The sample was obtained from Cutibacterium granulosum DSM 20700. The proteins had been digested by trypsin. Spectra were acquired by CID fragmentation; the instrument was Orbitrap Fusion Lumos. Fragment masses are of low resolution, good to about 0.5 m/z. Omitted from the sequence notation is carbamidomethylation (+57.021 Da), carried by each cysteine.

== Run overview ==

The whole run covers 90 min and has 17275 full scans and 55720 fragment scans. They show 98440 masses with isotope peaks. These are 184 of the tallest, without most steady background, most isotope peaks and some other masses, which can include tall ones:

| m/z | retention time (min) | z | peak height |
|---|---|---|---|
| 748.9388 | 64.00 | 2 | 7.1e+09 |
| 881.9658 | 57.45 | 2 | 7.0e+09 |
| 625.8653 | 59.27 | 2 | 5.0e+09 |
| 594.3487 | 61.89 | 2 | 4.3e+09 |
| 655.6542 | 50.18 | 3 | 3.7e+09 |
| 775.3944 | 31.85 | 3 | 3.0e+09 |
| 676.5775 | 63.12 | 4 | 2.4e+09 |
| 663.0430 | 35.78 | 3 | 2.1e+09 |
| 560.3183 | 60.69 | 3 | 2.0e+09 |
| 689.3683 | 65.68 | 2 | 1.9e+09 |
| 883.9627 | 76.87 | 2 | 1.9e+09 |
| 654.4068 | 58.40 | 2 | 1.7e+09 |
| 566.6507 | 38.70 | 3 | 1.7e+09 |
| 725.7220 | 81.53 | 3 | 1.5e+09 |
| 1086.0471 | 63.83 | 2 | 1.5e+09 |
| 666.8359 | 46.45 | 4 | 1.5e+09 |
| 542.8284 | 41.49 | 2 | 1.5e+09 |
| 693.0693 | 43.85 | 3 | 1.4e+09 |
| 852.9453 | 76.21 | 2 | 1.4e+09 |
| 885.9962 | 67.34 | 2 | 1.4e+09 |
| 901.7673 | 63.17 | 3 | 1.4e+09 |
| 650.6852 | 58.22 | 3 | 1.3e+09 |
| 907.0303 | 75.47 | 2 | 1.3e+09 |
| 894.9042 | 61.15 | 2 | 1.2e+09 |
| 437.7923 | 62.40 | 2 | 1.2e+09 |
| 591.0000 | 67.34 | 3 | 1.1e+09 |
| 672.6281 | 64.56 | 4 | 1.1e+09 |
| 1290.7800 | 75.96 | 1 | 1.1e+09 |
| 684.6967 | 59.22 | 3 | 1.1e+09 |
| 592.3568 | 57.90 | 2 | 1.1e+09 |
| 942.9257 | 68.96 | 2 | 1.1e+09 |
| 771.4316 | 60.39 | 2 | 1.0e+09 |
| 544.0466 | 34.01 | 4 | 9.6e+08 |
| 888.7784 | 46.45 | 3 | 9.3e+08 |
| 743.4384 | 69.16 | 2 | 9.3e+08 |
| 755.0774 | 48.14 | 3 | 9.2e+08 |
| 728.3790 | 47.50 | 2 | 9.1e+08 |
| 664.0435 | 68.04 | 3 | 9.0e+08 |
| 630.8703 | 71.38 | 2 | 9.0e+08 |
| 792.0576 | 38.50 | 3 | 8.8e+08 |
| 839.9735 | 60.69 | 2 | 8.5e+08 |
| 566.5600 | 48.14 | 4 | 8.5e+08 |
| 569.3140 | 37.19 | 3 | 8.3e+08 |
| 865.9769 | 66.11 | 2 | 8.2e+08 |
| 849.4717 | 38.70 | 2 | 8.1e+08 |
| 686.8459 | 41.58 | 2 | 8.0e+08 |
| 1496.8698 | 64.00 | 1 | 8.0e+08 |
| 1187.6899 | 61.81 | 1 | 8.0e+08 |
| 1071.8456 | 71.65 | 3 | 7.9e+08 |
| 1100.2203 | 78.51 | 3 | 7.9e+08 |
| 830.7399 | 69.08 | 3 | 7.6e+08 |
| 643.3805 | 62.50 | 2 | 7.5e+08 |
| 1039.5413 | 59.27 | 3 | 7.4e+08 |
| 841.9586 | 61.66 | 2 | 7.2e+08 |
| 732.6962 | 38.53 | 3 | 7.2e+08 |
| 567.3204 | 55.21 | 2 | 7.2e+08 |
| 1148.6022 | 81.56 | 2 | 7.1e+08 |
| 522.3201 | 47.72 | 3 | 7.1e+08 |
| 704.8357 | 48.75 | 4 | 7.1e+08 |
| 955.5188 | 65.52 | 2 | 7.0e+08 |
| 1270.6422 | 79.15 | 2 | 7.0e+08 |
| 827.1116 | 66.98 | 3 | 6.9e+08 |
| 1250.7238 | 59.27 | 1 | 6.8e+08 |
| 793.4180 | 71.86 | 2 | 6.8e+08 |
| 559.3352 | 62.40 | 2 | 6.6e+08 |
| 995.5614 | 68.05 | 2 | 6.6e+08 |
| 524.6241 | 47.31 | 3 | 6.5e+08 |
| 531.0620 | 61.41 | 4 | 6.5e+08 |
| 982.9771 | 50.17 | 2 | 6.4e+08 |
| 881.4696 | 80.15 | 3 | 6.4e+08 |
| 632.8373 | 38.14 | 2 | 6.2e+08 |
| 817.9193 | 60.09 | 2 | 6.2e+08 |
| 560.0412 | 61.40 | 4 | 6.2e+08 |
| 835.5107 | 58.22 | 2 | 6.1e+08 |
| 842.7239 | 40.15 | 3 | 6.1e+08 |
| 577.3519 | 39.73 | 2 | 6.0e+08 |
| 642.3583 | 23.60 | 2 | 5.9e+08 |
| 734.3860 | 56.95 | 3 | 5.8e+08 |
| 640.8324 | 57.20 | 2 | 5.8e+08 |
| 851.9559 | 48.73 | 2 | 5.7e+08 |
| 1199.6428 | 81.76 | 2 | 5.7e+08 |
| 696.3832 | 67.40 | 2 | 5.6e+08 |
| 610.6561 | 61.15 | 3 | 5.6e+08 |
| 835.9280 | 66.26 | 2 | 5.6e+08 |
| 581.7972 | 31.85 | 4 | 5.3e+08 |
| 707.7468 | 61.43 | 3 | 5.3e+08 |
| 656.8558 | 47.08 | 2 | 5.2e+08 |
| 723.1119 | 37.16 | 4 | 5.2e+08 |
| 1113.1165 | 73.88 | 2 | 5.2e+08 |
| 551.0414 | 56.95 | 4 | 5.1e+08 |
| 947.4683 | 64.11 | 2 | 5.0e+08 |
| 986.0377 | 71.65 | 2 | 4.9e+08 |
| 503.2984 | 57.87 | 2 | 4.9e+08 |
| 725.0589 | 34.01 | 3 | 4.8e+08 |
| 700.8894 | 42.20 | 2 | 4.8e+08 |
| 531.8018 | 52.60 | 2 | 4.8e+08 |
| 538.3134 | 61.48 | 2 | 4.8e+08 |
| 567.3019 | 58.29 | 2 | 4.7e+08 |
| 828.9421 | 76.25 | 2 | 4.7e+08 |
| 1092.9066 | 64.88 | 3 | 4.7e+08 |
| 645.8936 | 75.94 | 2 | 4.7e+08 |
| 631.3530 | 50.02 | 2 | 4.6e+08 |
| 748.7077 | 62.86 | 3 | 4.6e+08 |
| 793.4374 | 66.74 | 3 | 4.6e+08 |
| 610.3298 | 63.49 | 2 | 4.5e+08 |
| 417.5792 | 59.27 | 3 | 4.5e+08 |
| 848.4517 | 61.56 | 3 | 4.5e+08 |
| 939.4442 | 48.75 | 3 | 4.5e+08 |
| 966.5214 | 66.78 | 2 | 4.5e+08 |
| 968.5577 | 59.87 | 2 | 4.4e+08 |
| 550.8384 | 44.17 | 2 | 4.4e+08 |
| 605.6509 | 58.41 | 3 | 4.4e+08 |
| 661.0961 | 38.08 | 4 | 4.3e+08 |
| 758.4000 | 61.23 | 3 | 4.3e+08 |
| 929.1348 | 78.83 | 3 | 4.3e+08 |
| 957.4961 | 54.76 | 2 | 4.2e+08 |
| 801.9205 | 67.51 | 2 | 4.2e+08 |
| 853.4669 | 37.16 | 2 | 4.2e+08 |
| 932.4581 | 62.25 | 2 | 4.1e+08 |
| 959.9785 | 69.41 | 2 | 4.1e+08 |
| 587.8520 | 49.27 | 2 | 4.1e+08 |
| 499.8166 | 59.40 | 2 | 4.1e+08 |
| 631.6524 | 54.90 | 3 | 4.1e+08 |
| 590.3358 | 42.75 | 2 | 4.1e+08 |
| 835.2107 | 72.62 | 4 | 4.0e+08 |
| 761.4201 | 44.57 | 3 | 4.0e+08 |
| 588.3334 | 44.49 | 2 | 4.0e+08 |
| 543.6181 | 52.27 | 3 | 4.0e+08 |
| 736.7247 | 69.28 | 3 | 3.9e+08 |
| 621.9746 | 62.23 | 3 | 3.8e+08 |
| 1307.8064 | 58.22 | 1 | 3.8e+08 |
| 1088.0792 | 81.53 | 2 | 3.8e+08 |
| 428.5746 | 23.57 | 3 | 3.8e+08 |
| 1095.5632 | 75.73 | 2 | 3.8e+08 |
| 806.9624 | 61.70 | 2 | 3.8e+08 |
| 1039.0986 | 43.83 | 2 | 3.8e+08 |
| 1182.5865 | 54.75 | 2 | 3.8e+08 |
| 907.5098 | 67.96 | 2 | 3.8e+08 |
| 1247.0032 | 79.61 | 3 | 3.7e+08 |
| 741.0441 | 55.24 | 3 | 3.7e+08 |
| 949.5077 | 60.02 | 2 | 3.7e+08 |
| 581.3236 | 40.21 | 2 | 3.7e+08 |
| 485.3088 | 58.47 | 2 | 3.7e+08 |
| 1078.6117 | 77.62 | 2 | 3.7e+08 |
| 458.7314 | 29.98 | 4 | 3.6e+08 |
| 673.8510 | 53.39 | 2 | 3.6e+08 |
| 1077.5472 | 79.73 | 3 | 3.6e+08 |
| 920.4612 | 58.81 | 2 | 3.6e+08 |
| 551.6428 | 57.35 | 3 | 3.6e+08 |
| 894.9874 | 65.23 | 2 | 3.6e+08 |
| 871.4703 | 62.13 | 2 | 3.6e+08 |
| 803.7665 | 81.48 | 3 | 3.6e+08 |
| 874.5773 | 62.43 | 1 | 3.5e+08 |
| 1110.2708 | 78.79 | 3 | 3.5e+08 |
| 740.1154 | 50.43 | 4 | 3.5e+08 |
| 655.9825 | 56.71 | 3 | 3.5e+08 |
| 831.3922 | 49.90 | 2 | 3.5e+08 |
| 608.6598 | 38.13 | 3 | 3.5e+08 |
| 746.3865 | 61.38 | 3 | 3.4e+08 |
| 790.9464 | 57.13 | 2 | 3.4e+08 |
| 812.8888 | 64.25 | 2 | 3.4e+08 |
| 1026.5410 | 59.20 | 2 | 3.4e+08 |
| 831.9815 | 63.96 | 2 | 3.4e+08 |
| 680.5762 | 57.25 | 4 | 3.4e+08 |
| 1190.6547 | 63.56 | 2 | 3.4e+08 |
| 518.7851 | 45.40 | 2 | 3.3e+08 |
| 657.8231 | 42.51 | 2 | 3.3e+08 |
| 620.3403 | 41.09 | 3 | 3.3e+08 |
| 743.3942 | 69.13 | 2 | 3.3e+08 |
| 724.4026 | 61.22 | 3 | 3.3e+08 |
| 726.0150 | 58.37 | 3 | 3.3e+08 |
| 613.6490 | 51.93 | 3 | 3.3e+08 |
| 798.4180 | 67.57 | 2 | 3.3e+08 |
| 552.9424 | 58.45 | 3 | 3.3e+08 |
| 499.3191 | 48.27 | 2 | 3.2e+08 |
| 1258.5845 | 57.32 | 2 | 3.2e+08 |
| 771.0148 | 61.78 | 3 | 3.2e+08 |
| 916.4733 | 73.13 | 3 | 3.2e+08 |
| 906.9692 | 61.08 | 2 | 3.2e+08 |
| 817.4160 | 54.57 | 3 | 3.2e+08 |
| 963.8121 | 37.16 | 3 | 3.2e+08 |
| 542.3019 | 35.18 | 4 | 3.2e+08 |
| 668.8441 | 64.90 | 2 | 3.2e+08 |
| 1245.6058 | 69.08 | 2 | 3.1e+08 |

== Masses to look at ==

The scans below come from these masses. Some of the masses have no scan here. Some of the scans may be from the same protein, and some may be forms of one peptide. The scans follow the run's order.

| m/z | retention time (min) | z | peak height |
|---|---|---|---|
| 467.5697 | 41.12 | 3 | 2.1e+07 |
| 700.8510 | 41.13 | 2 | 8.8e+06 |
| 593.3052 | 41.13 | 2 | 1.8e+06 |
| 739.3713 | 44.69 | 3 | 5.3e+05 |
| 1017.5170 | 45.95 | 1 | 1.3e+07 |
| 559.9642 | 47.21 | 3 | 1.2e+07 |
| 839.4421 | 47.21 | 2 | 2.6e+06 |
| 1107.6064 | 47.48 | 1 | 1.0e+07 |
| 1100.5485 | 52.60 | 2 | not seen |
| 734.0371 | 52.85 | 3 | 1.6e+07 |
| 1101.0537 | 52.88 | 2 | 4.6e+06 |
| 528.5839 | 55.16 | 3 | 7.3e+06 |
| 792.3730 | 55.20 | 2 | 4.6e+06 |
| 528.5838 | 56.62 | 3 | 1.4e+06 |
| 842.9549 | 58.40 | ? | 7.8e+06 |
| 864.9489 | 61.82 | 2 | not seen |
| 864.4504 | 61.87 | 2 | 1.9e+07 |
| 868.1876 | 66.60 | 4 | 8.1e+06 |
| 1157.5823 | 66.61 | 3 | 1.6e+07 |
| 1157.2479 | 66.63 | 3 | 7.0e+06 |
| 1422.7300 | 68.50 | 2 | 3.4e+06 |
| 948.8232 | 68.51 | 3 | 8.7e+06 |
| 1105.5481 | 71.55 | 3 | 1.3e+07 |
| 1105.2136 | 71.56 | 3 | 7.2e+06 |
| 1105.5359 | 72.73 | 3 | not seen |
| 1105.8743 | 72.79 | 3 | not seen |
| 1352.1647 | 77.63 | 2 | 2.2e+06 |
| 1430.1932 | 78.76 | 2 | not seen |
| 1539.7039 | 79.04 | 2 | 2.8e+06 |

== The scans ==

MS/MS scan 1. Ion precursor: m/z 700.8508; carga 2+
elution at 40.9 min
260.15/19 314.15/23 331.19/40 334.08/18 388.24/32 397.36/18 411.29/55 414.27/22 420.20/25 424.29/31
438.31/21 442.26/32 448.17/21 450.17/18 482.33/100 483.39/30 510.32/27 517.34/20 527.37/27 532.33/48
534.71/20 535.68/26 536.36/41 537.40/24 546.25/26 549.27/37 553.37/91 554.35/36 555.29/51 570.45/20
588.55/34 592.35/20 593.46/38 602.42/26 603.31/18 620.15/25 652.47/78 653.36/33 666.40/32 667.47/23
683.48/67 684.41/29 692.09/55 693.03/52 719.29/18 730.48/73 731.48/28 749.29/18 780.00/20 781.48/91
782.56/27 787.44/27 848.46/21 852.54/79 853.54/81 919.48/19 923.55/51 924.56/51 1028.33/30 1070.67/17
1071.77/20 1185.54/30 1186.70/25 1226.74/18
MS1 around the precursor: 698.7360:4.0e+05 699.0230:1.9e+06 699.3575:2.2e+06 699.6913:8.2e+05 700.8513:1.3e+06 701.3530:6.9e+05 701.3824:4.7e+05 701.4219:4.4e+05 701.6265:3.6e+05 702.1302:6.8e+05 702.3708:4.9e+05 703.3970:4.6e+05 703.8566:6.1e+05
Possible identities:
1. SQDFAAEVAAHVR, almost certain, 99%
Peak assignments:
- 411.29: y3
- 482.33: y4
- 553.37: y5
- 652.47: y6
- 781.48: y7
- 852.54: y8
- 923.55: y9
- 1070.67: y10
- 1185.54: y11
- 593.46: y11^2+
- 331.19: b3
- 549.27: b5
- 749.29: b7
- 848.46: b8
- 919.48: b9
- 1226.74: b12
- 314.15: b3-NH3
- 450.17: a4
- 592.35: a6
- 692.09: p-H2O^2+
- 483.39: y4 isotope
- 554.35: y5 isotope
- 653.36: y6 isotope
- 782.56: y7 isotope
- 1186.70: y11 isotope

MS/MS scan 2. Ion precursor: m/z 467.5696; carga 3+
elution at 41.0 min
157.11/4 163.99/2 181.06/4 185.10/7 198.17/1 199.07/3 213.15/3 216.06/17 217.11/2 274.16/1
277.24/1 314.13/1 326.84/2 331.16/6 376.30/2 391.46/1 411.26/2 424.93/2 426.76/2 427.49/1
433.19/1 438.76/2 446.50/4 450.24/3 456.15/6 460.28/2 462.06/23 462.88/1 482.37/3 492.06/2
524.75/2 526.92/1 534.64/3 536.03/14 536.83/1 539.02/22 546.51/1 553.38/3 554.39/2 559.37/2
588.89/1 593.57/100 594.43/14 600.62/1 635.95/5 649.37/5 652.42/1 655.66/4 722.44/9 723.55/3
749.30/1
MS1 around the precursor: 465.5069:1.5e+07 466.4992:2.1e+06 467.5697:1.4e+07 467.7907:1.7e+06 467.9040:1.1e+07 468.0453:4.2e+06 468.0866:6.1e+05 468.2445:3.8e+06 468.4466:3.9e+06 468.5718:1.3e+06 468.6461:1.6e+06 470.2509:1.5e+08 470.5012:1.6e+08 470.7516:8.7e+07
The same neutral mass as scan 1, at another charge and at about the same time. Shared peaks include scan 1's b3, y3, y4, y5 and y11^2+.
Possible identities:
1. SQDFAAEVAAHVR, almost certain, 99%
Peak assignments:
- 411.26: y3
- 482.37: y4
- 553.38: y5
- 326.84: y6^2+
- 536.03: y10^2+
- 593.57: y11^2+
- 216.06: b2
- 331.16: b3
- 157.11: y1-H2O
- 199.07: b2-NH3
- 554.39: y5 isotope

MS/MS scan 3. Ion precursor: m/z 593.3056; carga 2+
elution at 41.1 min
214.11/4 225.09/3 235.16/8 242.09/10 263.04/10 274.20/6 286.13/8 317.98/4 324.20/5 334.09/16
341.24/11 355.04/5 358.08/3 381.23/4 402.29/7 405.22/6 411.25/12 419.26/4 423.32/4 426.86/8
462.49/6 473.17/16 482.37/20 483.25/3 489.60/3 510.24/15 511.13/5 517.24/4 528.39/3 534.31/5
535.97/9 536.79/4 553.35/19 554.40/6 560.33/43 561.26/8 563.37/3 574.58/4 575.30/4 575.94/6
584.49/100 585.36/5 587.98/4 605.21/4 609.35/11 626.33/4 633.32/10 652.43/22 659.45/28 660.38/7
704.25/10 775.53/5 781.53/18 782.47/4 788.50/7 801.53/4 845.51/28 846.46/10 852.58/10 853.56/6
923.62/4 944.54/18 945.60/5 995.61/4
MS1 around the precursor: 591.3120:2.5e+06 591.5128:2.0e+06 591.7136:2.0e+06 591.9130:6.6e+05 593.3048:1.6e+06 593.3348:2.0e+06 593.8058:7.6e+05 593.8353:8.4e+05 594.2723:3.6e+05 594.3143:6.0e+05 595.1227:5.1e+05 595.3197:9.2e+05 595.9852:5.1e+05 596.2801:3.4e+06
Against scan 2, this peptide measures about 215.09 Da lighter. The two peak together, so the shorter may have broken off the longer in the ion source. Shared peaks include that scan's y3, y4, y5 and y10^2+.
Possible identities:
1. DFAAEVAAHVR, almost certain, 99%
Peak assignments:
- 274.20: y2
- 411.25: y3
- 482.37: y4
- 553.35: y5
- 652.43: y6
- 781.53: y7
- 852.58: y8
- 923.62: y9
- 535.97: y10^2+
- 263.04: b2
- 334.09: b3
- 405.22: b4
- 534.31: b5
- 633.32: b6
- 704.25: b7
- 775.53: b8
- 235.16: a2
- 584.49: p-H2O^2+
- 483.25: y4 isotope
- 554.40: y5 isotope
- 782.47: y7 isotope
- 853.56: y8 isotope

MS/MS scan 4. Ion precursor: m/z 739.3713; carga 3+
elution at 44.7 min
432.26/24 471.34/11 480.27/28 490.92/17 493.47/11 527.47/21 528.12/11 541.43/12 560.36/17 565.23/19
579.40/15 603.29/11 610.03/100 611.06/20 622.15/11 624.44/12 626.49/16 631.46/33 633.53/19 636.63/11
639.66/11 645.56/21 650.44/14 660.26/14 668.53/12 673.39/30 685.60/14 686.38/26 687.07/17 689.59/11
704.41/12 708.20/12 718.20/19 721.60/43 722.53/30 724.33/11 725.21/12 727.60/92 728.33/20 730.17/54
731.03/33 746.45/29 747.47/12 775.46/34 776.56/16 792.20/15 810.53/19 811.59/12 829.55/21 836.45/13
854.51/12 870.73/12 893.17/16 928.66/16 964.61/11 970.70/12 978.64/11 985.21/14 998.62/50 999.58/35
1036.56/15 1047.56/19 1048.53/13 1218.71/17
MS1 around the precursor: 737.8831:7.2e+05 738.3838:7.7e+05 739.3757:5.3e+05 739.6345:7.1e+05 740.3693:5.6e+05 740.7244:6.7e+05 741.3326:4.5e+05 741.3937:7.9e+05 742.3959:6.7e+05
Possible identities:
1. AGSGRPVNASTPM[Oxidation]EVWQGLSR, highly likely, 90%
Peak assignments:
- 432.26: y4
- 560.36: y5
- 746.45: y6
- 1218.71: y10
- 610.03: y10^2+
- 810.53: b9
- 998.62: b11
- 622.15: b13^2+
- 686.38: b14^2+
- 893.17: b17^2+
- 747.47: y6 isotope
- 811.59: b9 isotope
- 999.58: b11 isotope

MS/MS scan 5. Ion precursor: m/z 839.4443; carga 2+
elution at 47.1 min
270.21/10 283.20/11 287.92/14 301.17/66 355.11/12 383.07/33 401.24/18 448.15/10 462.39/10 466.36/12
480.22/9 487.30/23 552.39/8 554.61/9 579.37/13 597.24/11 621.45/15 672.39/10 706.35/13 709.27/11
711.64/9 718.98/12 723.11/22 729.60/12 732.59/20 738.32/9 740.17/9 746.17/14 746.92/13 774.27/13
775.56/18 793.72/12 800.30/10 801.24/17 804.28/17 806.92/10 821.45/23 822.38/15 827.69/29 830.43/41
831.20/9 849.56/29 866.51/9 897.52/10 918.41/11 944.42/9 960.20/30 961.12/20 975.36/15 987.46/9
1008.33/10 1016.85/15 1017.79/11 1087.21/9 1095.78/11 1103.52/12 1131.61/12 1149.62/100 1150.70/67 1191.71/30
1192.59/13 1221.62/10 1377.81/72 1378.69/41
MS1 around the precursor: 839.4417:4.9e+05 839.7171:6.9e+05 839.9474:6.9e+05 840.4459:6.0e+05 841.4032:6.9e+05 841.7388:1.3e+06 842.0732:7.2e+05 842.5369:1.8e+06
Possible identities:
1. ADTLKPWHELWPGK, almost certain, 99%
Peak assignments:
- 301.17: y3
- 487.30: y4
- 866.51: y7
- 1149.62: y9
- 401.24: b4
- 1191.71: b10
- 1377.81: b11
- 283.20: y3-H2O
- 1131.61: y9-H2O
- 270.21: b3-H2O
- 830.43: p-H2O^2+
- 1150.70: y9 isotope
- 1192.59: b10 isotope
- 1378.69: b11 isotope

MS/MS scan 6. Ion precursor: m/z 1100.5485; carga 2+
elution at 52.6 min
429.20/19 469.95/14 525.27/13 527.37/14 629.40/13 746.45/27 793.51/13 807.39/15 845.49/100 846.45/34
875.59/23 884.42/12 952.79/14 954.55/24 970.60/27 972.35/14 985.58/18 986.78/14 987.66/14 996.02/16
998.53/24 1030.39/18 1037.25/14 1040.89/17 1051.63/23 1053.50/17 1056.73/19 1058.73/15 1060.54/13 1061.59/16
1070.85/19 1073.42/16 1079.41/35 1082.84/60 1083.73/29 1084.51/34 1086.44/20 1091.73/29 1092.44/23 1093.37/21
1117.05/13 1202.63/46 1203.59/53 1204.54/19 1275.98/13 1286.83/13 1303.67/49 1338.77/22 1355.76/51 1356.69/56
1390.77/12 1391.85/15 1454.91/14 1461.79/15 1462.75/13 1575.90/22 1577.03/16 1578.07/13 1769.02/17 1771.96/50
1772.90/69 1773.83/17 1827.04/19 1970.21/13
Relative to scan 4, the neutral mass is about 16.01 Da lighter. The peaks in common include that scan's b11 and y6. Shifted by that mass: that scan's y10 to 1202.63.
Possible identities:
1. AGSGRPVNASTPMEVWQGLSR, highly likely, 90%
Peak assignments:
- 746.45: y6
- 845.49: y7
- 1202.63: y10
- 1303.67: y11
- 1390.77: y12
- 1461.79: y13
- 1575.90: y14
- 1771.96: y16
- 429.20: b5
- 998.53: b11
- 1355.76: b14
- 1769.02: b17
- 793.51: b9-NH3
- 1091.73: p-H2O^2+
- 846.45: y7 isotope
- 1462.75: y13 isotope
- 1577.03: y14 isotope

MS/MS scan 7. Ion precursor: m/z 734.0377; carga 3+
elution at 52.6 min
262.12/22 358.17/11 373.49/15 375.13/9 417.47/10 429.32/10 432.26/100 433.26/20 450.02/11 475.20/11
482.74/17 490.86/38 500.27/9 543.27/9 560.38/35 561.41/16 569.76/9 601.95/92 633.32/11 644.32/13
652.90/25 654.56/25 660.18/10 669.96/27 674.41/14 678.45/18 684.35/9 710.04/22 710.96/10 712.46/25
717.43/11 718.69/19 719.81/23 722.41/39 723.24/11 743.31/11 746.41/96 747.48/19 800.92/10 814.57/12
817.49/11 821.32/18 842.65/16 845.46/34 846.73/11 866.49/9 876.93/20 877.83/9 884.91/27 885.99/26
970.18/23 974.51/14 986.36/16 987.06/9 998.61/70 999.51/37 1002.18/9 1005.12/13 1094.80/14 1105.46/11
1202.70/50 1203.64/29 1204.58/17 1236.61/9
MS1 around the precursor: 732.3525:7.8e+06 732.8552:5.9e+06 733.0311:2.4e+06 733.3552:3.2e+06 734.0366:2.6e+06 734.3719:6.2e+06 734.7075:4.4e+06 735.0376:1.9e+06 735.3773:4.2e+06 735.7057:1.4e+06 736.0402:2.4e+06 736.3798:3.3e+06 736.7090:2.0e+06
The same neutral mass as scan 6, in a different charge state and at about the same time. Recurring here: that scan's b5, b11, y6, y7 and y10.
Possible identities:
1. AGSGRPVNASTPMEVWQGLSR, almost certain, 99%
Peak assignments:
- 262.12: y2
- 375.13: y3
- 432.26: y4
- 560.38: y5
- 746.41: y6
- 845.46: y7
- 974.51: y8
- 1105.46: y9
- 1202.70: y10
- 601.95: y10^2+
- 429.32: b5
- 998.61: b11
- 678.45: b14^2+
- 884.91: b17^2+
- 970.18: b19^2+
- 543.27: y5-NH3
- 490.86: b11-H2O^2+
- 722.41: b8-NH3 or y13-H2O^2+
- 433.26: y4 isotope
- 561.41: y5 isotope
- 747.48: y6 isotope
- 999.51: b11 isotope
- 1203.64: y10 isotope

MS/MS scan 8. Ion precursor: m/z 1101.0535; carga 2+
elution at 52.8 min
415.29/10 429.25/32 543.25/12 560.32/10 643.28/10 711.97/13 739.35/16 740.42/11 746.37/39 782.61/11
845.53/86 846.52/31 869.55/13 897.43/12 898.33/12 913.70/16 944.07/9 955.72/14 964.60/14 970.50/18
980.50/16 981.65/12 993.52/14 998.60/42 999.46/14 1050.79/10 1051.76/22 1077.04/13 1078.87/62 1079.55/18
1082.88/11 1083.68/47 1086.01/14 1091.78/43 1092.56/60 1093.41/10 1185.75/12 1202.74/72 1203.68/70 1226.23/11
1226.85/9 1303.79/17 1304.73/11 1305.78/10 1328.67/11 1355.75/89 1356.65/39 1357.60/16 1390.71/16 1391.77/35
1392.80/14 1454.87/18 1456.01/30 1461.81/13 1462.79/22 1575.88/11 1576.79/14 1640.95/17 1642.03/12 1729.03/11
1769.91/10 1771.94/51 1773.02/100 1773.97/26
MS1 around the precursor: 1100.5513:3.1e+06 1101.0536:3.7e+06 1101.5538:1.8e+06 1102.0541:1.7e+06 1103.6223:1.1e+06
Possible identities:
1. AGSGRPVNASTPMEVWQGLSR picked at isotope +1, almost certain, 99%
Peak assignments:
- 560.32: y5
- 746.37: y6
- 845.53: y7
- 1202.74: y10
- 1303.79: y11
- 1390.71: y12
- 1461.81: y13
- 1575.88: y14
- 1771.94: y16
- 964.60: y17^2+
- 429.25: b5
- 739.35: b8
- 897.43: b10
- 998.60: b11
- 1355.75: b14
- 1454.87: b15
- 1640.95: b16
- 913.70: b18^2+
- 415.29: y4-NH3
- 1185.75: y10-NH3
- 955.72: y17-H2O^2+
- 980.50: b11-H2O
- 782.61: a9
- 869.55: a10
- 1091.78: p-H2O^2+
- 846.52: y7 isotope
- 981.65: b11-H2O isotope
- 999.46: b11 isotope
- 1304.73: y11 isotope
- 1356.65: b14 isotope
- 1642.03: b16 isotope

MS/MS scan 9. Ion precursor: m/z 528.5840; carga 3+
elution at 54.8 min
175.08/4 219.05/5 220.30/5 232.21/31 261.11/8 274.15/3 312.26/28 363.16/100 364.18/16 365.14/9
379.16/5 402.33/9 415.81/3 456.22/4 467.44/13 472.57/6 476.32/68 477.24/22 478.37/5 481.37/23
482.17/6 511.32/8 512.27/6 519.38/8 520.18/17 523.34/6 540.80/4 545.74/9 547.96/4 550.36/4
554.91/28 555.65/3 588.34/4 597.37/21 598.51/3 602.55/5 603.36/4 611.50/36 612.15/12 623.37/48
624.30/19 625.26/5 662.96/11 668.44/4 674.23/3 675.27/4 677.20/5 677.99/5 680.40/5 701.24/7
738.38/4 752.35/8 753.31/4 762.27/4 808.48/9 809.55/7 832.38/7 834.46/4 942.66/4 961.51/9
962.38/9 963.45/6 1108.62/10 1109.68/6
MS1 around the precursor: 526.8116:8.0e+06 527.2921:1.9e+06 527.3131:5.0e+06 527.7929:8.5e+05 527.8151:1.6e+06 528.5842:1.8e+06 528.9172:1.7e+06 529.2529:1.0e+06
Possible identities:
1. MEHYLSAEFLMGR, almost certain, 99%
Peak assignments:
- 175.08: y1
- 232.21: y2
- 363.16: y3
- 476.32: y4
- 623.37: y5
- 312.26: y5^2+
- 752.35: y6
- 261.11: b2
- 832.38: b7
- 961.51: b8
- 481.37: b8^2+
- 1108.62: b9
- 554.91: b9^2+
- 611.50: b10^2+
- 545.74: b9-H2O^2+
- 364.18: y3 isotope
- 477.24: y4 isotope
- 624.30: y5 isotope
- 753.31: y6 isotope
- 1109.68: b9 isotope

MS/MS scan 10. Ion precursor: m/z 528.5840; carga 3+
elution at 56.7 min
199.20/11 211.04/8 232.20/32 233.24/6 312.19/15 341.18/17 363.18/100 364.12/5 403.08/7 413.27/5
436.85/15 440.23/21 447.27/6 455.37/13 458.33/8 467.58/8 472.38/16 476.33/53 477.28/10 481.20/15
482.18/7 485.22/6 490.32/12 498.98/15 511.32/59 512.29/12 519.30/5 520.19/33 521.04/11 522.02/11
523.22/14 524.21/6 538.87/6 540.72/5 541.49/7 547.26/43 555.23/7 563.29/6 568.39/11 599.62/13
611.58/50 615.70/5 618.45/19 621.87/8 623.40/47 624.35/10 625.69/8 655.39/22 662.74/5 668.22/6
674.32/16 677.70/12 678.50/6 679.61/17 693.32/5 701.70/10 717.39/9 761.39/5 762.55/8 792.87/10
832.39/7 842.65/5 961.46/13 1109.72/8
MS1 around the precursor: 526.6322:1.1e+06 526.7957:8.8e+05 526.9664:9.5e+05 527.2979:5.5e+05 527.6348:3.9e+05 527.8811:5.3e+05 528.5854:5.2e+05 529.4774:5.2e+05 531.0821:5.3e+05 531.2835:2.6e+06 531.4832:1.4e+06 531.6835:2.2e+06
Same precursor as scan 9, but 2 min later. The peaks in common include scan 9's b8, b8^2+, b10^2+, y2, y3, y4, y5 and y5^2+.
Possible identities:
1. MEHYLSAEFLMGR, almost certain, 99%
Peak assignments:
- 232.20: y2
- 363.18: y3
- 476.33: y4
- 623.40: y5
- 312.19: y5^2+
- 674.32: b5
- 761.39: b6
- 832.39: b7
- 961.46: b8
- 481.20: b8^2+
- 611.58: b10^2+
- 458.33: y4-H2O
- 472.38: b8-H2O^2+
- 364.12: y3 isotope
- 477.28: y4 isotope
- 624.35: y5 isotope

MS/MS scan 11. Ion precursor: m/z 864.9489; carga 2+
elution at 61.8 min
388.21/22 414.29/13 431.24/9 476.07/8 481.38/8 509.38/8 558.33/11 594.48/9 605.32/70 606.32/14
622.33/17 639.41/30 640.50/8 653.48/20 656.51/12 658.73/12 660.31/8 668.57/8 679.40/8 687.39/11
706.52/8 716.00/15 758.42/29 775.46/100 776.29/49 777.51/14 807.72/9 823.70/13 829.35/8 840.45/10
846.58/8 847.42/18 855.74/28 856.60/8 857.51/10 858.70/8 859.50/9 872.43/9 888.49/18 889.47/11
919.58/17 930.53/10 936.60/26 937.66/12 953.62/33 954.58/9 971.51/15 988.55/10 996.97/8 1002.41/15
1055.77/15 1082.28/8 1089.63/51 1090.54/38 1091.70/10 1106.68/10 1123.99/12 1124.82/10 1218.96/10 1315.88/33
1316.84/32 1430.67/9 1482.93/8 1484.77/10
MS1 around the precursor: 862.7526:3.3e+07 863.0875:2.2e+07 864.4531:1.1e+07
Possible identities:
1. ALLNNLSNLGIEDDAR picked at isotope +1, almost certain, 98%
Peak assignments:
- 605.32: y5
- 775.46: y7
- 888.49: y8
- 1002.41: y9
- 1089.63: y10
- 1430.67: y13
- 716.00: y13^2+
- 829.35: y15^2+
- 639.41: b6
- 840.45: b8
- 953.62: b9
- 1482.93: b14
- 758.42: y7-NH3
- 509.38: b5-NH3
- 622.33: b6-NH3
- 936.60: b9-NH3
- 1106.68: b11-NH3
- 855.74: p-H2O^2+
- 606.32: y5 isotope
- 640.50: b6 isotope
- 776.29: y7 isotope
- 889.47: y8 isotope
- 937.66: b9-NH3 isotope
- 954.58: b9 isotope
- 1090.54: y10 isotope

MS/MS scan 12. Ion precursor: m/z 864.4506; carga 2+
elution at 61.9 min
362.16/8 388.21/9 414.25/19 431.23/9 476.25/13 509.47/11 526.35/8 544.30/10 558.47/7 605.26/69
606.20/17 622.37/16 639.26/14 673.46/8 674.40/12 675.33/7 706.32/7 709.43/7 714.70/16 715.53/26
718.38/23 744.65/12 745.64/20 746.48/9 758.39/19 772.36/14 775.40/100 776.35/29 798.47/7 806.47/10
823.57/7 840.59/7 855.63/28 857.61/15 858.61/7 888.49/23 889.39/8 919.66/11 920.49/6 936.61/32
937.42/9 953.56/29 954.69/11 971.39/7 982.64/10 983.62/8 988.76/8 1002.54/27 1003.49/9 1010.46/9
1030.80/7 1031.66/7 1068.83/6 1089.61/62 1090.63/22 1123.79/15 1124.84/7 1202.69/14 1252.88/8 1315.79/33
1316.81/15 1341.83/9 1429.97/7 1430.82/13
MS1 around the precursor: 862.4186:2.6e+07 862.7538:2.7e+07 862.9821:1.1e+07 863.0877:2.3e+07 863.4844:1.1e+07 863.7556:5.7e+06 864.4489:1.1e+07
Possible identities:
1. ALLNNLSNLGIEDDAR, almost certain, 99%
Peak assignments:
- 476.25: y4
- 605.26: y5
- 718.38: y6
- 775.40: y7
- 888.49: y8
- 1002.54: y9
- 1089.61: y10
- 1202.69: y11
- 1430.82: y13
- 772.36: y14^2+
- 526.35: b5
- 840.59: b8
- 953.56: b9
- 1123.79: b11
- 1252.88: b12
- 758.39: y7-NH3
- 622.37: b6-NH3
- 709.43: b7-NH3
- 823.57: b8-NH3
- 936.61: b9-NH3
- 982.64: a10
- 855.63: p-H2O^2+
- 606.20: y5 isotope
- 776.35: y7 isotope
- 889.39: y8 isotope
- 937.42: b9-NH3 isotope
- 954.69: b9 isotope
- 1003.49: y9 isotope
- 1090.63: y10 isotope
- 1124.84: b11 isotope

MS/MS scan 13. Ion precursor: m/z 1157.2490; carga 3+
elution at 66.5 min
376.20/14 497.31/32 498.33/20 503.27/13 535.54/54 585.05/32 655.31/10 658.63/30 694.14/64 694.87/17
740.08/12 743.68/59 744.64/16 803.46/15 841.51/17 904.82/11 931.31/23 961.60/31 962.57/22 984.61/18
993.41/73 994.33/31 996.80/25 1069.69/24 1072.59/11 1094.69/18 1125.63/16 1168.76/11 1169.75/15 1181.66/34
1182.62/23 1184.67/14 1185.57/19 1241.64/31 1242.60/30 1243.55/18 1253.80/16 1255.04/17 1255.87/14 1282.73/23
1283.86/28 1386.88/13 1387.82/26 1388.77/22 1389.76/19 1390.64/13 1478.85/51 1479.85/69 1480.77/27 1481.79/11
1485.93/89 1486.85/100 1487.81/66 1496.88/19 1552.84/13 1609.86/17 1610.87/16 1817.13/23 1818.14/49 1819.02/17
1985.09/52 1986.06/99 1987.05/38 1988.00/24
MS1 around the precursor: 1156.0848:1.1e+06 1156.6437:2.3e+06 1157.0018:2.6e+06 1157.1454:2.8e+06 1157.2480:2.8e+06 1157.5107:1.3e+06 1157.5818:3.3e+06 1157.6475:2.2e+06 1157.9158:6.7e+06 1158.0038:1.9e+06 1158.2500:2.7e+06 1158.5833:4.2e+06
Possible identities:
1. RVVHYADLDVFAVPYDMPVTGYGTSNVNTLR, almost certain, 99%
Peak assignments:
- 503.27: y4
- 803.46: y7
- 961.60: y9
- 1181.66: y11
- 1282.73: y12
- 1478.85: y14
- 740.08: y14^2+
- 1609.86: y15
- 1985.09: y18
- 993.41: y18^2+
- 1072.59: y29^3+
- 655.31: b5
- 841.51: b7
- 1069.69: b9
- 535.54: b9^2+
- 1168.76: b10
- 585.05: b10^2+
- 658.63: b11^2+
- 1386.88: b12
- 694.14: b12^2+
- 1485.93: b13
- 743.68: b13^2+
- 931.31: b16^2+
- 996.80: b17^2+
- 1094.69: b19^2+
- 1255.04: b22^2+
- 1283.86: b23^2+
- 962.57: y9 isotope
- 1182.62: y11 isotope
- 1486.85: b13 isotope
- 1610.87: y15 isotope

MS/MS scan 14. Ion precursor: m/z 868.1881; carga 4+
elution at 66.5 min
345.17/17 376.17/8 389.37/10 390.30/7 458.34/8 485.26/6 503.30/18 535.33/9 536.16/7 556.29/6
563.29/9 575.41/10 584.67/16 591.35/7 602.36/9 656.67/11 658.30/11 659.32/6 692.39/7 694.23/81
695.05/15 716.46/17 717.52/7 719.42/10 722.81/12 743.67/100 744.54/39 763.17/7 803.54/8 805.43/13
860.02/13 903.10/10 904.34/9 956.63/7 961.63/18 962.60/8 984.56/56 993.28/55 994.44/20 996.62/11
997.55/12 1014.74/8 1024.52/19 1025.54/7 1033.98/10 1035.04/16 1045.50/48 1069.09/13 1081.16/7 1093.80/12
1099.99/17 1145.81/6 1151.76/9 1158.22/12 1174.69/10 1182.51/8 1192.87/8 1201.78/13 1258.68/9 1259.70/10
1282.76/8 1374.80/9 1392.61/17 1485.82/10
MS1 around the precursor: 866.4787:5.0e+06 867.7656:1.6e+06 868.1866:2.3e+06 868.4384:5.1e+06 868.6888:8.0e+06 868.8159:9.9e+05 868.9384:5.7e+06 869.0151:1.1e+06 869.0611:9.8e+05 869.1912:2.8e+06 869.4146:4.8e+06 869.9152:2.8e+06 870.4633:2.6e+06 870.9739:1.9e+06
Same neutral mass as scan 13, in a different charge state and at about the same time. Shared peaks include that scan's b13, b13^2+, b17^2+, y4, y7, y9, y12 and y18^2+.
Possible identities:
1. RVVHYADLDVFAVPYDMPVTGYGTSNVNTLR, almost certain, 99%
Peak assignments:
- 389.37: y3
- 503.30: y4
- 602.36: y5
- 716.46: y6
- 803.54: y7
- 961.63: y9
- 591.35: y11^2+
- 1282.76: y12
- 805.43: y15^2+
- 993.28: y18^2+
- 1151.76: y21^2+
- 1258.68: y23^2+
- 535.33: b9^2+
- 658.30: b11^2+
- 694.23: b12^2+
- 1485.82: b13
- 743.67: b13^2+
- 996.62: b17^2+
- 1045.50: b18^2+
- 485.26: y4-H2O
- 1069.09: y20-H2O^2+
- 717.52: y6 isotope
- 962.60: y9 isotope

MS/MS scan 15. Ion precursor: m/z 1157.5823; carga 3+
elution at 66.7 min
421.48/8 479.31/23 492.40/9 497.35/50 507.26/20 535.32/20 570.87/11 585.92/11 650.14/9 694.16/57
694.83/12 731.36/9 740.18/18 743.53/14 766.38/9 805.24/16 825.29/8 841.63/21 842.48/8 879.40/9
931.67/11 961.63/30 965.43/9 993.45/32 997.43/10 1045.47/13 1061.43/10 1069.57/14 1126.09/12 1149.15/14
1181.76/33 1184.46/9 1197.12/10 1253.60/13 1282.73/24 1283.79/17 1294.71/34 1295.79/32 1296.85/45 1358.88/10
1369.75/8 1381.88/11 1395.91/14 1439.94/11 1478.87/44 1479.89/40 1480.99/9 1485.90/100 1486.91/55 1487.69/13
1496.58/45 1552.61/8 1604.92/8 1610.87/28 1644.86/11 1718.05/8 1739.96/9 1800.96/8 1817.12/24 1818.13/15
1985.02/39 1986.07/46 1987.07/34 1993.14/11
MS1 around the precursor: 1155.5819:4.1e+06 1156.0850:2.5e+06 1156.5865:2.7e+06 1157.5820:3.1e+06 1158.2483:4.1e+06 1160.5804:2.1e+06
Possible identities:
1. RVVHYADLDVFAVPYDMPVTGYGTSNVNTLR picked at isotope +1, highly likely, 90%
Peak assignments:
- 961.63: y9
- 1181.76: y11
- 1282.73: y12
- 1381.88: y13
- 1478.87: y14
- 740.18: y14^2+
- 1985.02: y18
- 993.45: y18^2+
- 492.40: b4
- 841.63: b7
- 421.48: b7^2+
- 1069.57: b9
- 535.32: b9^2+
- 694.16: b12^2+
- 1485.90: b13
- 743.53: b13^2+
- 1045.47: b18^2+
- 1369.75: b12-NH3
- 1718.05: a15
- 842.48: b7 isotope
- 1479.89: y14 isotope
- 1486.91: b13 isotope
- 1986.07: y18 isotope

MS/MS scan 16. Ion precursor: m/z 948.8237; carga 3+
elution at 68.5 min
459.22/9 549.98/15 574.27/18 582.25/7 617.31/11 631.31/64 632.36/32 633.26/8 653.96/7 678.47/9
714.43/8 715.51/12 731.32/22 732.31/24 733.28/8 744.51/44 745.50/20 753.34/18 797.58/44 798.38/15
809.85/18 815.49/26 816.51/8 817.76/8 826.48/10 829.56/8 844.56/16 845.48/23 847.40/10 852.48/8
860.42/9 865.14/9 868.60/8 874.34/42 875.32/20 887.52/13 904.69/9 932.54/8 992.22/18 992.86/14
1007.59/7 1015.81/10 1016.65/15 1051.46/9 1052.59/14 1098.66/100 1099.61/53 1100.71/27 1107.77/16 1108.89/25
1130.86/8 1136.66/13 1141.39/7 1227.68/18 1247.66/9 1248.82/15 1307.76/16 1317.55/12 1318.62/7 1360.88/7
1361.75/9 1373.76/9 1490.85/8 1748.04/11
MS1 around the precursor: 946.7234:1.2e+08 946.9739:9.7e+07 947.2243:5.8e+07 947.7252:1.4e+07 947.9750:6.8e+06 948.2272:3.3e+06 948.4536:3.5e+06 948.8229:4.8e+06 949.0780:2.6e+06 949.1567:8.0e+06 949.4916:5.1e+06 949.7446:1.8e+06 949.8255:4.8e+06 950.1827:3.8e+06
Possible identities:
1. AALAAHGLNLTDVLEQEPDAALGN[Deamidated]GGLGR, highly likely, 85%
Peak assignments:
- 459.22: y5
- 574.27: y6
- 631.31: y7
- 744.51: y8
- 815.49: y9
- 1098.66: y12
- 549.98: y12^2+
- 1227.68: y13
- 678.47: y14^2+
- 932.54: b10
- 1247.66: b13
- 1360.88: b14
- 874.34: b17^2+
- 1015.81: b20^2+
- 1051.46: b21^2+
- 1107.77: b22^2+
- 797.58: y9-H2O
- 868.60: y10-H2O
- 1016.65: b11-NH3
- 865.14: b17-H2O^2+
- 632.36: y7 isotope
- 816.51: y9 isotope
- 1099.61: y12 isotope

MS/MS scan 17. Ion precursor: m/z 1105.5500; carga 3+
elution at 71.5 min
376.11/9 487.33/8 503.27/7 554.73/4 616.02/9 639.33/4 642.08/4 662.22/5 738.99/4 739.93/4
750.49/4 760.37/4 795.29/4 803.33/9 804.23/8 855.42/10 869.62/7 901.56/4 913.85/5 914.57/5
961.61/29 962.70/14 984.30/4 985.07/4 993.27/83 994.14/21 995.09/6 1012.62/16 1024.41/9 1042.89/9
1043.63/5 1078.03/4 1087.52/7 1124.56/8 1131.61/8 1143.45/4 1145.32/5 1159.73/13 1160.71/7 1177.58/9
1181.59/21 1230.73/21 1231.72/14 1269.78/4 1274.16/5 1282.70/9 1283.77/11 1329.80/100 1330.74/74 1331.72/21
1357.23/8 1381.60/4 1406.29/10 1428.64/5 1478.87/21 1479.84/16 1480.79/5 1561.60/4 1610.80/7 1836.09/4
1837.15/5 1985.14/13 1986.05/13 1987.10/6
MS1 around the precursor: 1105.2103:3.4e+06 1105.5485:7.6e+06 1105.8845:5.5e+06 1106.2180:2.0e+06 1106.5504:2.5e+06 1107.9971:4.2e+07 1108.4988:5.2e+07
Possible identities:
1. VVHYADLDVFAVPYDMPVTGYGTSNVNTLR picked at isotope +1, highly likely, 90%
Peak assignments:
- 503.27: y4
- 961.61: y9
- 1124.56: y10
- 1181.59: y11
- 1282.70: y12
- 642.08: y12^2+
- 1478.87: y14
- 739.93: y14^2+
- 1985.14: y18
- 993.27: y18^2+
- 1042.89: y19^2+
- 1078.03: y20^2+
- 1012.62: b9
- 1159.73: b10
- 1230.73: b11
- 616.02: b11^2+
- 1329.80: b12
- 1836.09: b16
- 1406.29: b26^2+
- 1131.61: a10
- 962.70: y9 isotope
- 1160.71: b10 isotope
- 1231.72: b11 isotope
- 1330.74: b12 isotope
- 1479.84: y14 isotope
- 1837.15: b16 isotope
- 1986.05: y18 isotope

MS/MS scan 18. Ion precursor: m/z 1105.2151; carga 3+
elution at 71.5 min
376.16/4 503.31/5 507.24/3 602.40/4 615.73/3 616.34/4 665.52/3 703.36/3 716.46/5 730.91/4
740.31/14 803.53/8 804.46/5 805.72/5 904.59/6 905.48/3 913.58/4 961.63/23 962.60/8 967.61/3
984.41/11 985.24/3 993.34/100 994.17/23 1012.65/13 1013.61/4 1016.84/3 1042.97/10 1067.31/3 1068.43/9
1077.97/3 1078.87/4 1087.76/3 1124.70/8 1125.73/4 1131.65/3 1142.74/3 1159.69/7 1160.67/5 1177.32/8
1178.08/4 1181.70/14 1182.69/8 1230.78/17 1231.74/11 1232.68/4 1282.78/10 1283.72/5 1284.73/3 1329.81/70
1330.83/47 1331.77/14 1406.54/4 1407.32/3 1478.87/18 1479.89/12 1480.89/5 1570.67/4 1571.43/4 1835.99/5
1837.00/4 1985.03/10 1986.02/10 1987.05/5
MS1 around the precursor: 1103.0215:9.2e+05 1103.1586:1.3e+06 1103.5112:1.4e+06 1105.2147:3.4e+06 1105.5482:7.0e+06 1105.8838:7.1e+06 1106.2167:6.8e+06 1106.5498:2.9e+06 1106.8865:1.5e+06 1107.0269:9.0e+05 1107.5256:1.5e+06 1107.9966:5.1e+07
Compared with scan 14, the neutral mass is about 156.10 Da lighter. Shared peaks include scan 14's y4, y5, y6, y7, y9, y12, y15^2+ and y18^2+. Shifted by that mass, divided by the ion's charge: scan 14's b13 to 1329.81 (b12 here), b13^2+ to 665.52 (b12^2+ here).
Possible identities:
1. VVHYADLDVFAVPYDMPVTGYGTSNVNTLR, almost certain, 99%
Peak assignments:
- 503.31: y4
- 602.40: y5
- 716.46: y6
- 803.53: y7
- 904.59: y8
- 961.63: y9
- 1124.70: y10
- 1181.70: y11
- 1282.78: y12
- 1478.87: y14
- 740.31: y14^2+
- 805.72: y15^2+
- 1985.03: y18
- 993.34: y18^2+
- 1042.97: y19^2+
- 913.58: b8
- 1012.65: b9
- 1159.69: b10
- 1230.78: b11
- 1329.81: b12
- 665.52: b12^2+
- 1835.99: b16
- 1016.84: b18^2+
- 1067.31: b19^2+
- 1177.32: b21^2+
- 1406.54: b26^2+
- 1570.67: b29^2+
- 984.41: y18-H2O^2+ or y18-NH3^2+
- 804.46: y7 isotope
- 905.48: y8 isotope
- 962.60: y9 isotope
- 1013.61: b9 isotope
- 1125.73: y10 isotope
- 1160.67: b10 isotope
- 1182.69: y11 isotope
- 1231.74: b11 isotope
- 1283.72: y12 isotope
- 1330.83: b12 isotope
- 1479.89: y14 isotope
- 1837.00: b16 isotope
- 1986.02: y18 isotope

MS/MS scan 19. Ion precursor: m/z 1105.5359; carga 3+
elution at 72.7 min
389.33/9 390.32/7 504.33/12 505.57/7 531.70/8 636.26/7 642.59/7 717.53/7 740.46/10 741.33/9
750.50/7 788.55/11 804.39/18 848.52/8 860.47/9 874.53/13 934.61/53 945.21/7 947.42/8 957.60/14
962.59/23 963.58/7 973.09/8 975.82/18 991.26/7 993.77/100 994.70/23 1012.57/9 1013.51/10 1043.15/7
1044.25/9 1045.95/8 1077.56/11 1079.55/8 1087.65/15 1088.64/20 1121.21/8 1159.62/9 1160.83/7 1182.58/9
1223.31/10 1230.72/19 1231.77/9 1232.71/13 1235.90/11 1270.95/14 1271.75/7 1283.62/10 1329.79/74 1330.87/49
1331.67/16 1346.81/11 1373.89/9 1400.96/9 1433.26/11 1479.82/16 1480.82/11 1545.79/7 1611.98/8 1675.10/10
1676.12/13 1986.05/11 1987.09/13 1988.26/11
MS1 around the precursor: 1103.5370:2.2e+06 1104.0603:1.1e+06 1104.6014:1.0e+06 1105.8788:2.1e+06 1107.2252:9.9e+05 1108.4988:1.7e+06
Against scan 18, the neutral mass is about 0.96 Da heavier. Shared peaks include that scan's b9, b10, b11, b12, y14^2+, y18^2+ and y19^2+.
Possible identities:
1. VVHYADLDVFAVPYDMPVTGYGTSNVN[Deamidated]TLR, more likely than not, 80%
2. VVHYADLDVFAVPYDMPVTGYGTSN[Deamidated]VNTLR, less likely, 5%
The fragments leave the site open.
Peak assignments under the best match:
- 389.33: y3
- 504.33: y4
- 717.53: y6
- 804.39: y7
- 962.59: y9
- 1182.58: y11
- 1283.62: y12
- 642.59: y12^2+
- 1479.82: y14
- 740.46: y14^2+
- 945.21: y17^2+
- 1986.05: y18
- 993.77: y18^2+
- 1043.15: y19^2+
- 1012.57: b9
- 1159.62: b10
- 1230.72: b11
- 1329.79: b12
- 963.58: y9 isotope
- 1231.77: b11 isotope
- 1330.87: b12 isotope
- 1480.82: y14 isotope
- 1987.09: y18 isotope

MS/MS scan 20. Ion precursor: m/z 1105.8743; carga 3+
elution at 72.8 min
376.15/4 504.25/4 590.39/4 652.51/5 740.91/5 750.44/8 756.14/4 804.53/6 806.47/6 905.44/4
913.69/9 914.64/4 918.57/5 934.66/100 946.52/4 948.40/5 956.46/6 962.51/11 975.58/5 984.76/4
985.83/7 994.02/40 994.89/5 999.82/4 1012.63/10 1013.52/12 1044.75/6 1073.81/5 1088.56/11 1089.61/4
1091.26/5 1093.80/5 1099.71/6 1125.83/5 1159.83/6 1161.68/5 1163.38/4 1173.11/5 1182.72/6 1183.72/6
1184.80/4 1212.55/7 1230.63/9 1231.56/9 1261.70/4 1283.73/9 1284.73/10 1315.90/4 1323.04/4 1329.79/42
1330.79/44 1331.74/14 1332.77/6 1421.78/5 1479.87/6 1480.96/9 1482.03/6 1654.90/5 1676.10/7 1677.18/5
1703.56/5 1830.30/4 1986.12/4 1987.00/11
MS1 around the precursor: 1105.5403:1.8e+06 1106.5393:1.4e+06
Possible identities: no peptide assigned

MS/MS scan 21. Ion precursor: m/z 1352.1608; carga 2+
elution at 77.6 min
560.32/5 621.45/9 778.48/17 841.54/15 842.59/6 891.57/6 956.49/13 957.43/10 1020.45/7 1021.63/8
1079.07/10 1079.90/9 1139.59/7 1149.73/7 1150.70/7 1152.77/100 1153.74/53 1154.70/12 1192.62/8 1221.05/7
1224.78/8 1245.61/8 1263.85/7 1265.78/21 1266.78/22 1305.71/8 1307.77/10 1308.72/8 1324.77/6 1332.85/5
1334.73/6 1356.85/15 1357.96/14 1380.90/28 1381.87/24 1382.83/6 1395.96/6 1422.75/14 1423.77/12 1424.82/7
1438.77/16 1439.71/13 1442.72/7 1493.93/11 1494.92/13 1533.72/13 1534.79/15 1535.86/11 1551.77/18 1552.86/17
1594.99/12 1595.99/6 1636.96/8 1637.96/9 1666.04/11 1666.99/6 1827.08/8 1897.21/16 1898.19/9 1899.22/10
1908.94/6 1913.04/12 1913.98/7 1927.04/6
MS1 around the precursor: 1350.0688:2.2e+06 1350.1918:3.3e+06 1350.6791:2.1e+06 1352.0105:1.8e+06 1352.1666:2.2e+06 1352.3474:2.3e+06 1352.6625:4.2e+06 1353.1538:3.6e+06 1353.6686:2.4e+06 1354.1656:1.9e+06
Possible identities:
1. LAACFLDSCATLDLPVDGYGILYR, highly likely, 90%
Peak assignments:
- 621.45: y5
- 841.54: y7
- 956.49: y8
- 1152.77: y10
- 1265.78: y11
- 1380.90: y12
- 1493.93: y13
- 1594.99: y14
- 1666.04: y15
- 1913.04: y17
- 1224.78: y21^2+
- 1438.77: b13
- 1551.77: b14
- 1020.45: b9-H2O
- 1192.62: b11-H2O
- 1305.71: b12-H2O
- 1533.72: b14-H2O
- 842.59: y7 isotope
- 957.43: y8 isotope
- 1153.74: y10 isotope
- 1381.87: y12 isotope
- 1439.71: b13 isotope
- 1552.86: b14 isotope
- 1595.99: y14 isotope
- 1666.99: y15 isotope
- 1913.98: y17 isotope

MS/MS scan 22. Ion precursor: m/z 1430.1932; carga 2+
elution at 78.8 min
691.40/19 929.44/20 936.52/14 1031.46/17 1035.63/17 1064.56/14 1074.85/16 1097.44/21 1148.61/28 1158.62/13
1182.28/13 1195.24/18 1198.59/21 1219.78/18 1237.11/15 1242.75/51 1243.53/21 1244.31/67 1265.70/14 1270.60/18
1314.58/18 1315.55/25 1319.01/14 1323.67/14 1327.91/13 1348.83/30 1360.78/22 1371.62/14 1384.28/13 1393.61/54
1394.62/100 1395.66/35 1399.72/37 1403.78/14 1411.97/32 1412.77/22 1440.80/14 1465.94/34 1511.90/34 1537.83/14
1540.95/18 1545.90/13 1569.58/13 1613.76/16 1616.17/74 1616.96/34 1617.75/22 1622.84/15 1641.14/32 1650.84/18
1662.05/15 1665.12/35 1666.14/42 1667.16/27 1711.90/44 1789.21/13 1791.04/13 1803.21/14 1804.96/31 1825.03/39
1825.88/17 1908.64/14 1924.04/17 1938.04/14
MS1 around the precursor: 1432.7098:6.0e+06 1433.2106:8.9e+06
Possible identities:
1. TFAYTNHTVLAEALETWEMSIFER, highly likely, 90%
Peak assignments:
- 1097.44: y8
- 1198.59: y9
- 1327.91: y10
- 1440.80: y11
- 1511.90: y12
- 1641.14: y13
- 1711.90: y14
- 1825.03: y15
- 1924.04: y16
- 936.52: b8
- 1035.63: b9
- 1148.61: b10
- 1219.78: b11
- 1348.83: b12
- 1662.05: b15
- 1622.84: y13-H2O
- 1825.88: y15 isotope

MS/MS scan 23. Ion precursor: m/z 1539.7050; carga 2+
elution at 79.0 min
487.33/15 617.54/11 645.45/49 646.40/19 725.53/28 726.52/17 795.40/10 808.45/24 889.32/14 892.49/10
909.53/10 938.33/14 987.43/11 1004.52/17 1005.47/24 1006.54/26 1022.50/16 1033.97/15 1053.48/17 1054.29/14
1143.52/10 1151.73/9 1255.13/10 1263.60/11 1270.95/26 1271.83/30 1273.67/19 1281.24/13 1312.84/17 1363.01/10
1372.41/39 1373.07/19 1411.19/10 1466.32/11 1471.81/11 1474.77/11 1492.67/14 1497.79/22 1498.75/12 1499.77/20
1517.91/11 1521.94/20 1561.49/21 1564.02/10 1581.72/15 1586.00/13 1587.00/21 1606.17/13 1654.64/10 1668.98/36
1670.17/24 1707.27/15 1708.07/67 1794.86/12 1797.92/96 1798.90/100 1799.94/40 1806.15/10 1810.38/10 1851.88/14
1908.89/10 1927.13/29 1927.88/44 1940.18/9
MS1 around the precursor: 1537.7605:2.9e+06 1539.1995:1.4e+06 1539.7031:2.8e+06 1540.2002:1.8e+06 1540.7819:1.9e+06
Possible identities:
1. QVFSDGFQIEEPDSWMEDEYPFIIR picked at isotope +1, highly likely, 90%
Peak assignments:
- 645.45: y5
- 808.45: y6
- 1312.84: y10
- 1586.00: y12
- 1797.92: y14
- 1927.13: y15
- 909.53: b8
- 1022.50: b9
- 1151.73: b10
- 1492.67: b13
- 1908.89: y15-H2O
- 892.49: b8-NH3
- 1004.52: b9-H2O
- 1005.47: b9-NH3
- 1263.60: b11-NH3
- 1474.77: b13-H2O
- 646.40: y5 isotope
- 1798.90: y14 isotope

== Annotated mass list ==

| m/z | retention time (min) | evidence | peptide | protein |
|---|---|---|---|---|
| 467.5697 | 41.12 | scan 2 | SQDFAAEVAAHVR | Alpha-1,4 glucan phosphorylase (A0A9X5LU22) |
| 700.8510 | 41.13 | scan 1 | SQDFAAEVAAHVR | Alpha-1,4 glucan phosphorylase (A0A9X5LU22) |
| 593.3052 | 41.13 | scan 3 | DFAAEVAAHVR | Alpha-1,4 glucan phosphorylase (A0A9X5LU22) |
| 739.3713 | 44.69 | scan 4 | AGSGRPVNASTPM[Oxidation]EVWQGLSR | Alpha-1,4 glucan phosphorylase (A0A9X5LU22) |
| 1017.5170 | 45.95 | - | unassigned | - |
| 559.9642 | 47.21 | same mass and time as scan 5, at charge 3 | ADTLKPWHELWPGK | Alpha-1,4 glucan phosphorylase (A0A9X5LU22) |
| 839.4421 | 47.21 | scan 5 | ADTLKPWHELWPGK | Alpha-1,4 glucan phosphorylase (A0A9X5LU22) |
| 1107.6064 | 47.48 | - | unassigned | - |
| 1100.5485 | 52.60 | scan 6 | AGSGRPVNASTPMEVWQGLSR | Alpha-1,4 glucan phosphorylase (A0A9X5LU22) |
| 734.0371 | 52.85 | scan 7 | AGSGRPVNASTPMEVWQGLSR | Alpha-1,4 glucan phosphorylase (A0A9X5LU22) |
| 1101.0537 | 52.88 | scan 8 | AGSGRPVNASTPMEVWQGLSR picked at isotope +1 | Alpha-1,4 glucan phosphorylase (A0A9X5LU22) |
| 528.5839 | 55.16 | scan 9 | MEHYLSAEFLMGR | Alpha-1,4 glucan phosphorylase (A0A9X5LU22) |
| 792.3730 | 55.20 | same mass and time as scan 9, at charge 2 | MEHYLSAEFLMGR | Alpha-1,4 glucan phosphorylase (A0A9X5LU22) |
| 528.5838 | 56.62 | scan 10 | MEHYLSAEFLMGR | Alpha-1,4 glucan phosphorylase (A0A9X5LU22) |
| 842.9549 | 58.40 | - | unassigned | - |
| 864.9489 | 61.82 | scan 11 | ALLNNLSNLGIEDDAR picked at isotope +1 | Alpha-1,4 glucan phosphorylase (A0A9X5LU22) |
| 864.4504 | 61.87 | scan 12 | ALLNNLSNLGIEDDAR | Alpha-1,4 glucan phosphorylase (A0A9X5LU22) |
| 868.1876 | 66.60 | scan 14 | RVVHYADLDVFAVPYDMPVTGYGTSNVNTLR | Alpha-1,4 glucan phosphorylase (A0A9X5LU22) |
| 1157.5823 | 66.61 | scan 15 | RVVHYADLDVFAVPYDMPVTGYGTSNVNTLR picked at isotope +1 | Alpha-1,4 glucan phosphorylase (A0A9X5LU22) |
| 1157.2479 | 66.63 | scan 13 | RVVHYADLDVFAVPYDMPVTGYGTSNVNTLR | Alpha-1,4 glucan phosphorylase (A0A9X5LU22) |
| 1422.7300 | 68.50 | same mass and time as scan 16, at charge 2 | AALAAHGLNLTDVLEQEPDAALGN[Deamidated]GGLGR | Alpha-1,4 glucan phosphorylase (A0A9X5LU22) |
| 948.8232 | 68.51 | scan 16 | AALAAHGLNLTDVLEQEPDAALGN[Deamidated]GGLGR | Alpha-1,4 glucan phosphorylase (A0A9X5LU22) |
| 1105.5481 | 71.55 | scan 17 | VVHYADLDVFAVPYDMPVTGYGTSNVNTLR picked at isotope +1 | Alpha-1,4 glucan phosphorylase (A0A9X5LU22) |
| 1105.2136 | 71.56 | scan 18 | VVHYADLDVFAVPYDMPVTGYGTSNVNTLR | Alpha-1,4 glucan phosphorylase (A0A9X5LU22) |
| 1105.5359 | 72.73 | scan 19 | VVHYADLDVFAVPYDMPVTGYGTSNVN[Deamidated]TLR (site uncertain) | Alpha-1,4 glucan phosphorylase (A0A9X5LU22) |
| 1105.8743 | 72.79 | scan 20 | unassigned | - |
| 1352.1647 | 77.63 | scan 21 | LAACFLDSCATLDLPVDGYGILYR | Alpha-1,4 glucan phosphorylase (A0A9X5LU22) |
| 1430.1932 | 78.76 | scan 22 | TFAYTNHTVLAEALETWEMSIFER | Alpha-1,4 glucan phosphorylase (A0A9X5LU22) |
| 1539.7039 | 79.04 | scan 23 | QVFSDGFQIEEPDSWMEDEYPFIIR picked at isotope +1 | Alpha-1,4 glucan phosphorylase (A0A9X5LU22) |

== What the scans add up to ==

- Scans 1, 2, 3, 4, 5, 6, 7, 8, 9, 10, 11, 12, 13, 14, 15, 16, 17, 18, 19, 21, 22 and 23: 12 peptides of Alpha-1,4 glucan phosphorylase (L860_08970, A0A9X5LU22). These scans cover residues 2-35, 57-138, 144-168, 174-204, 326-349 and 416-429 of its 789 residues.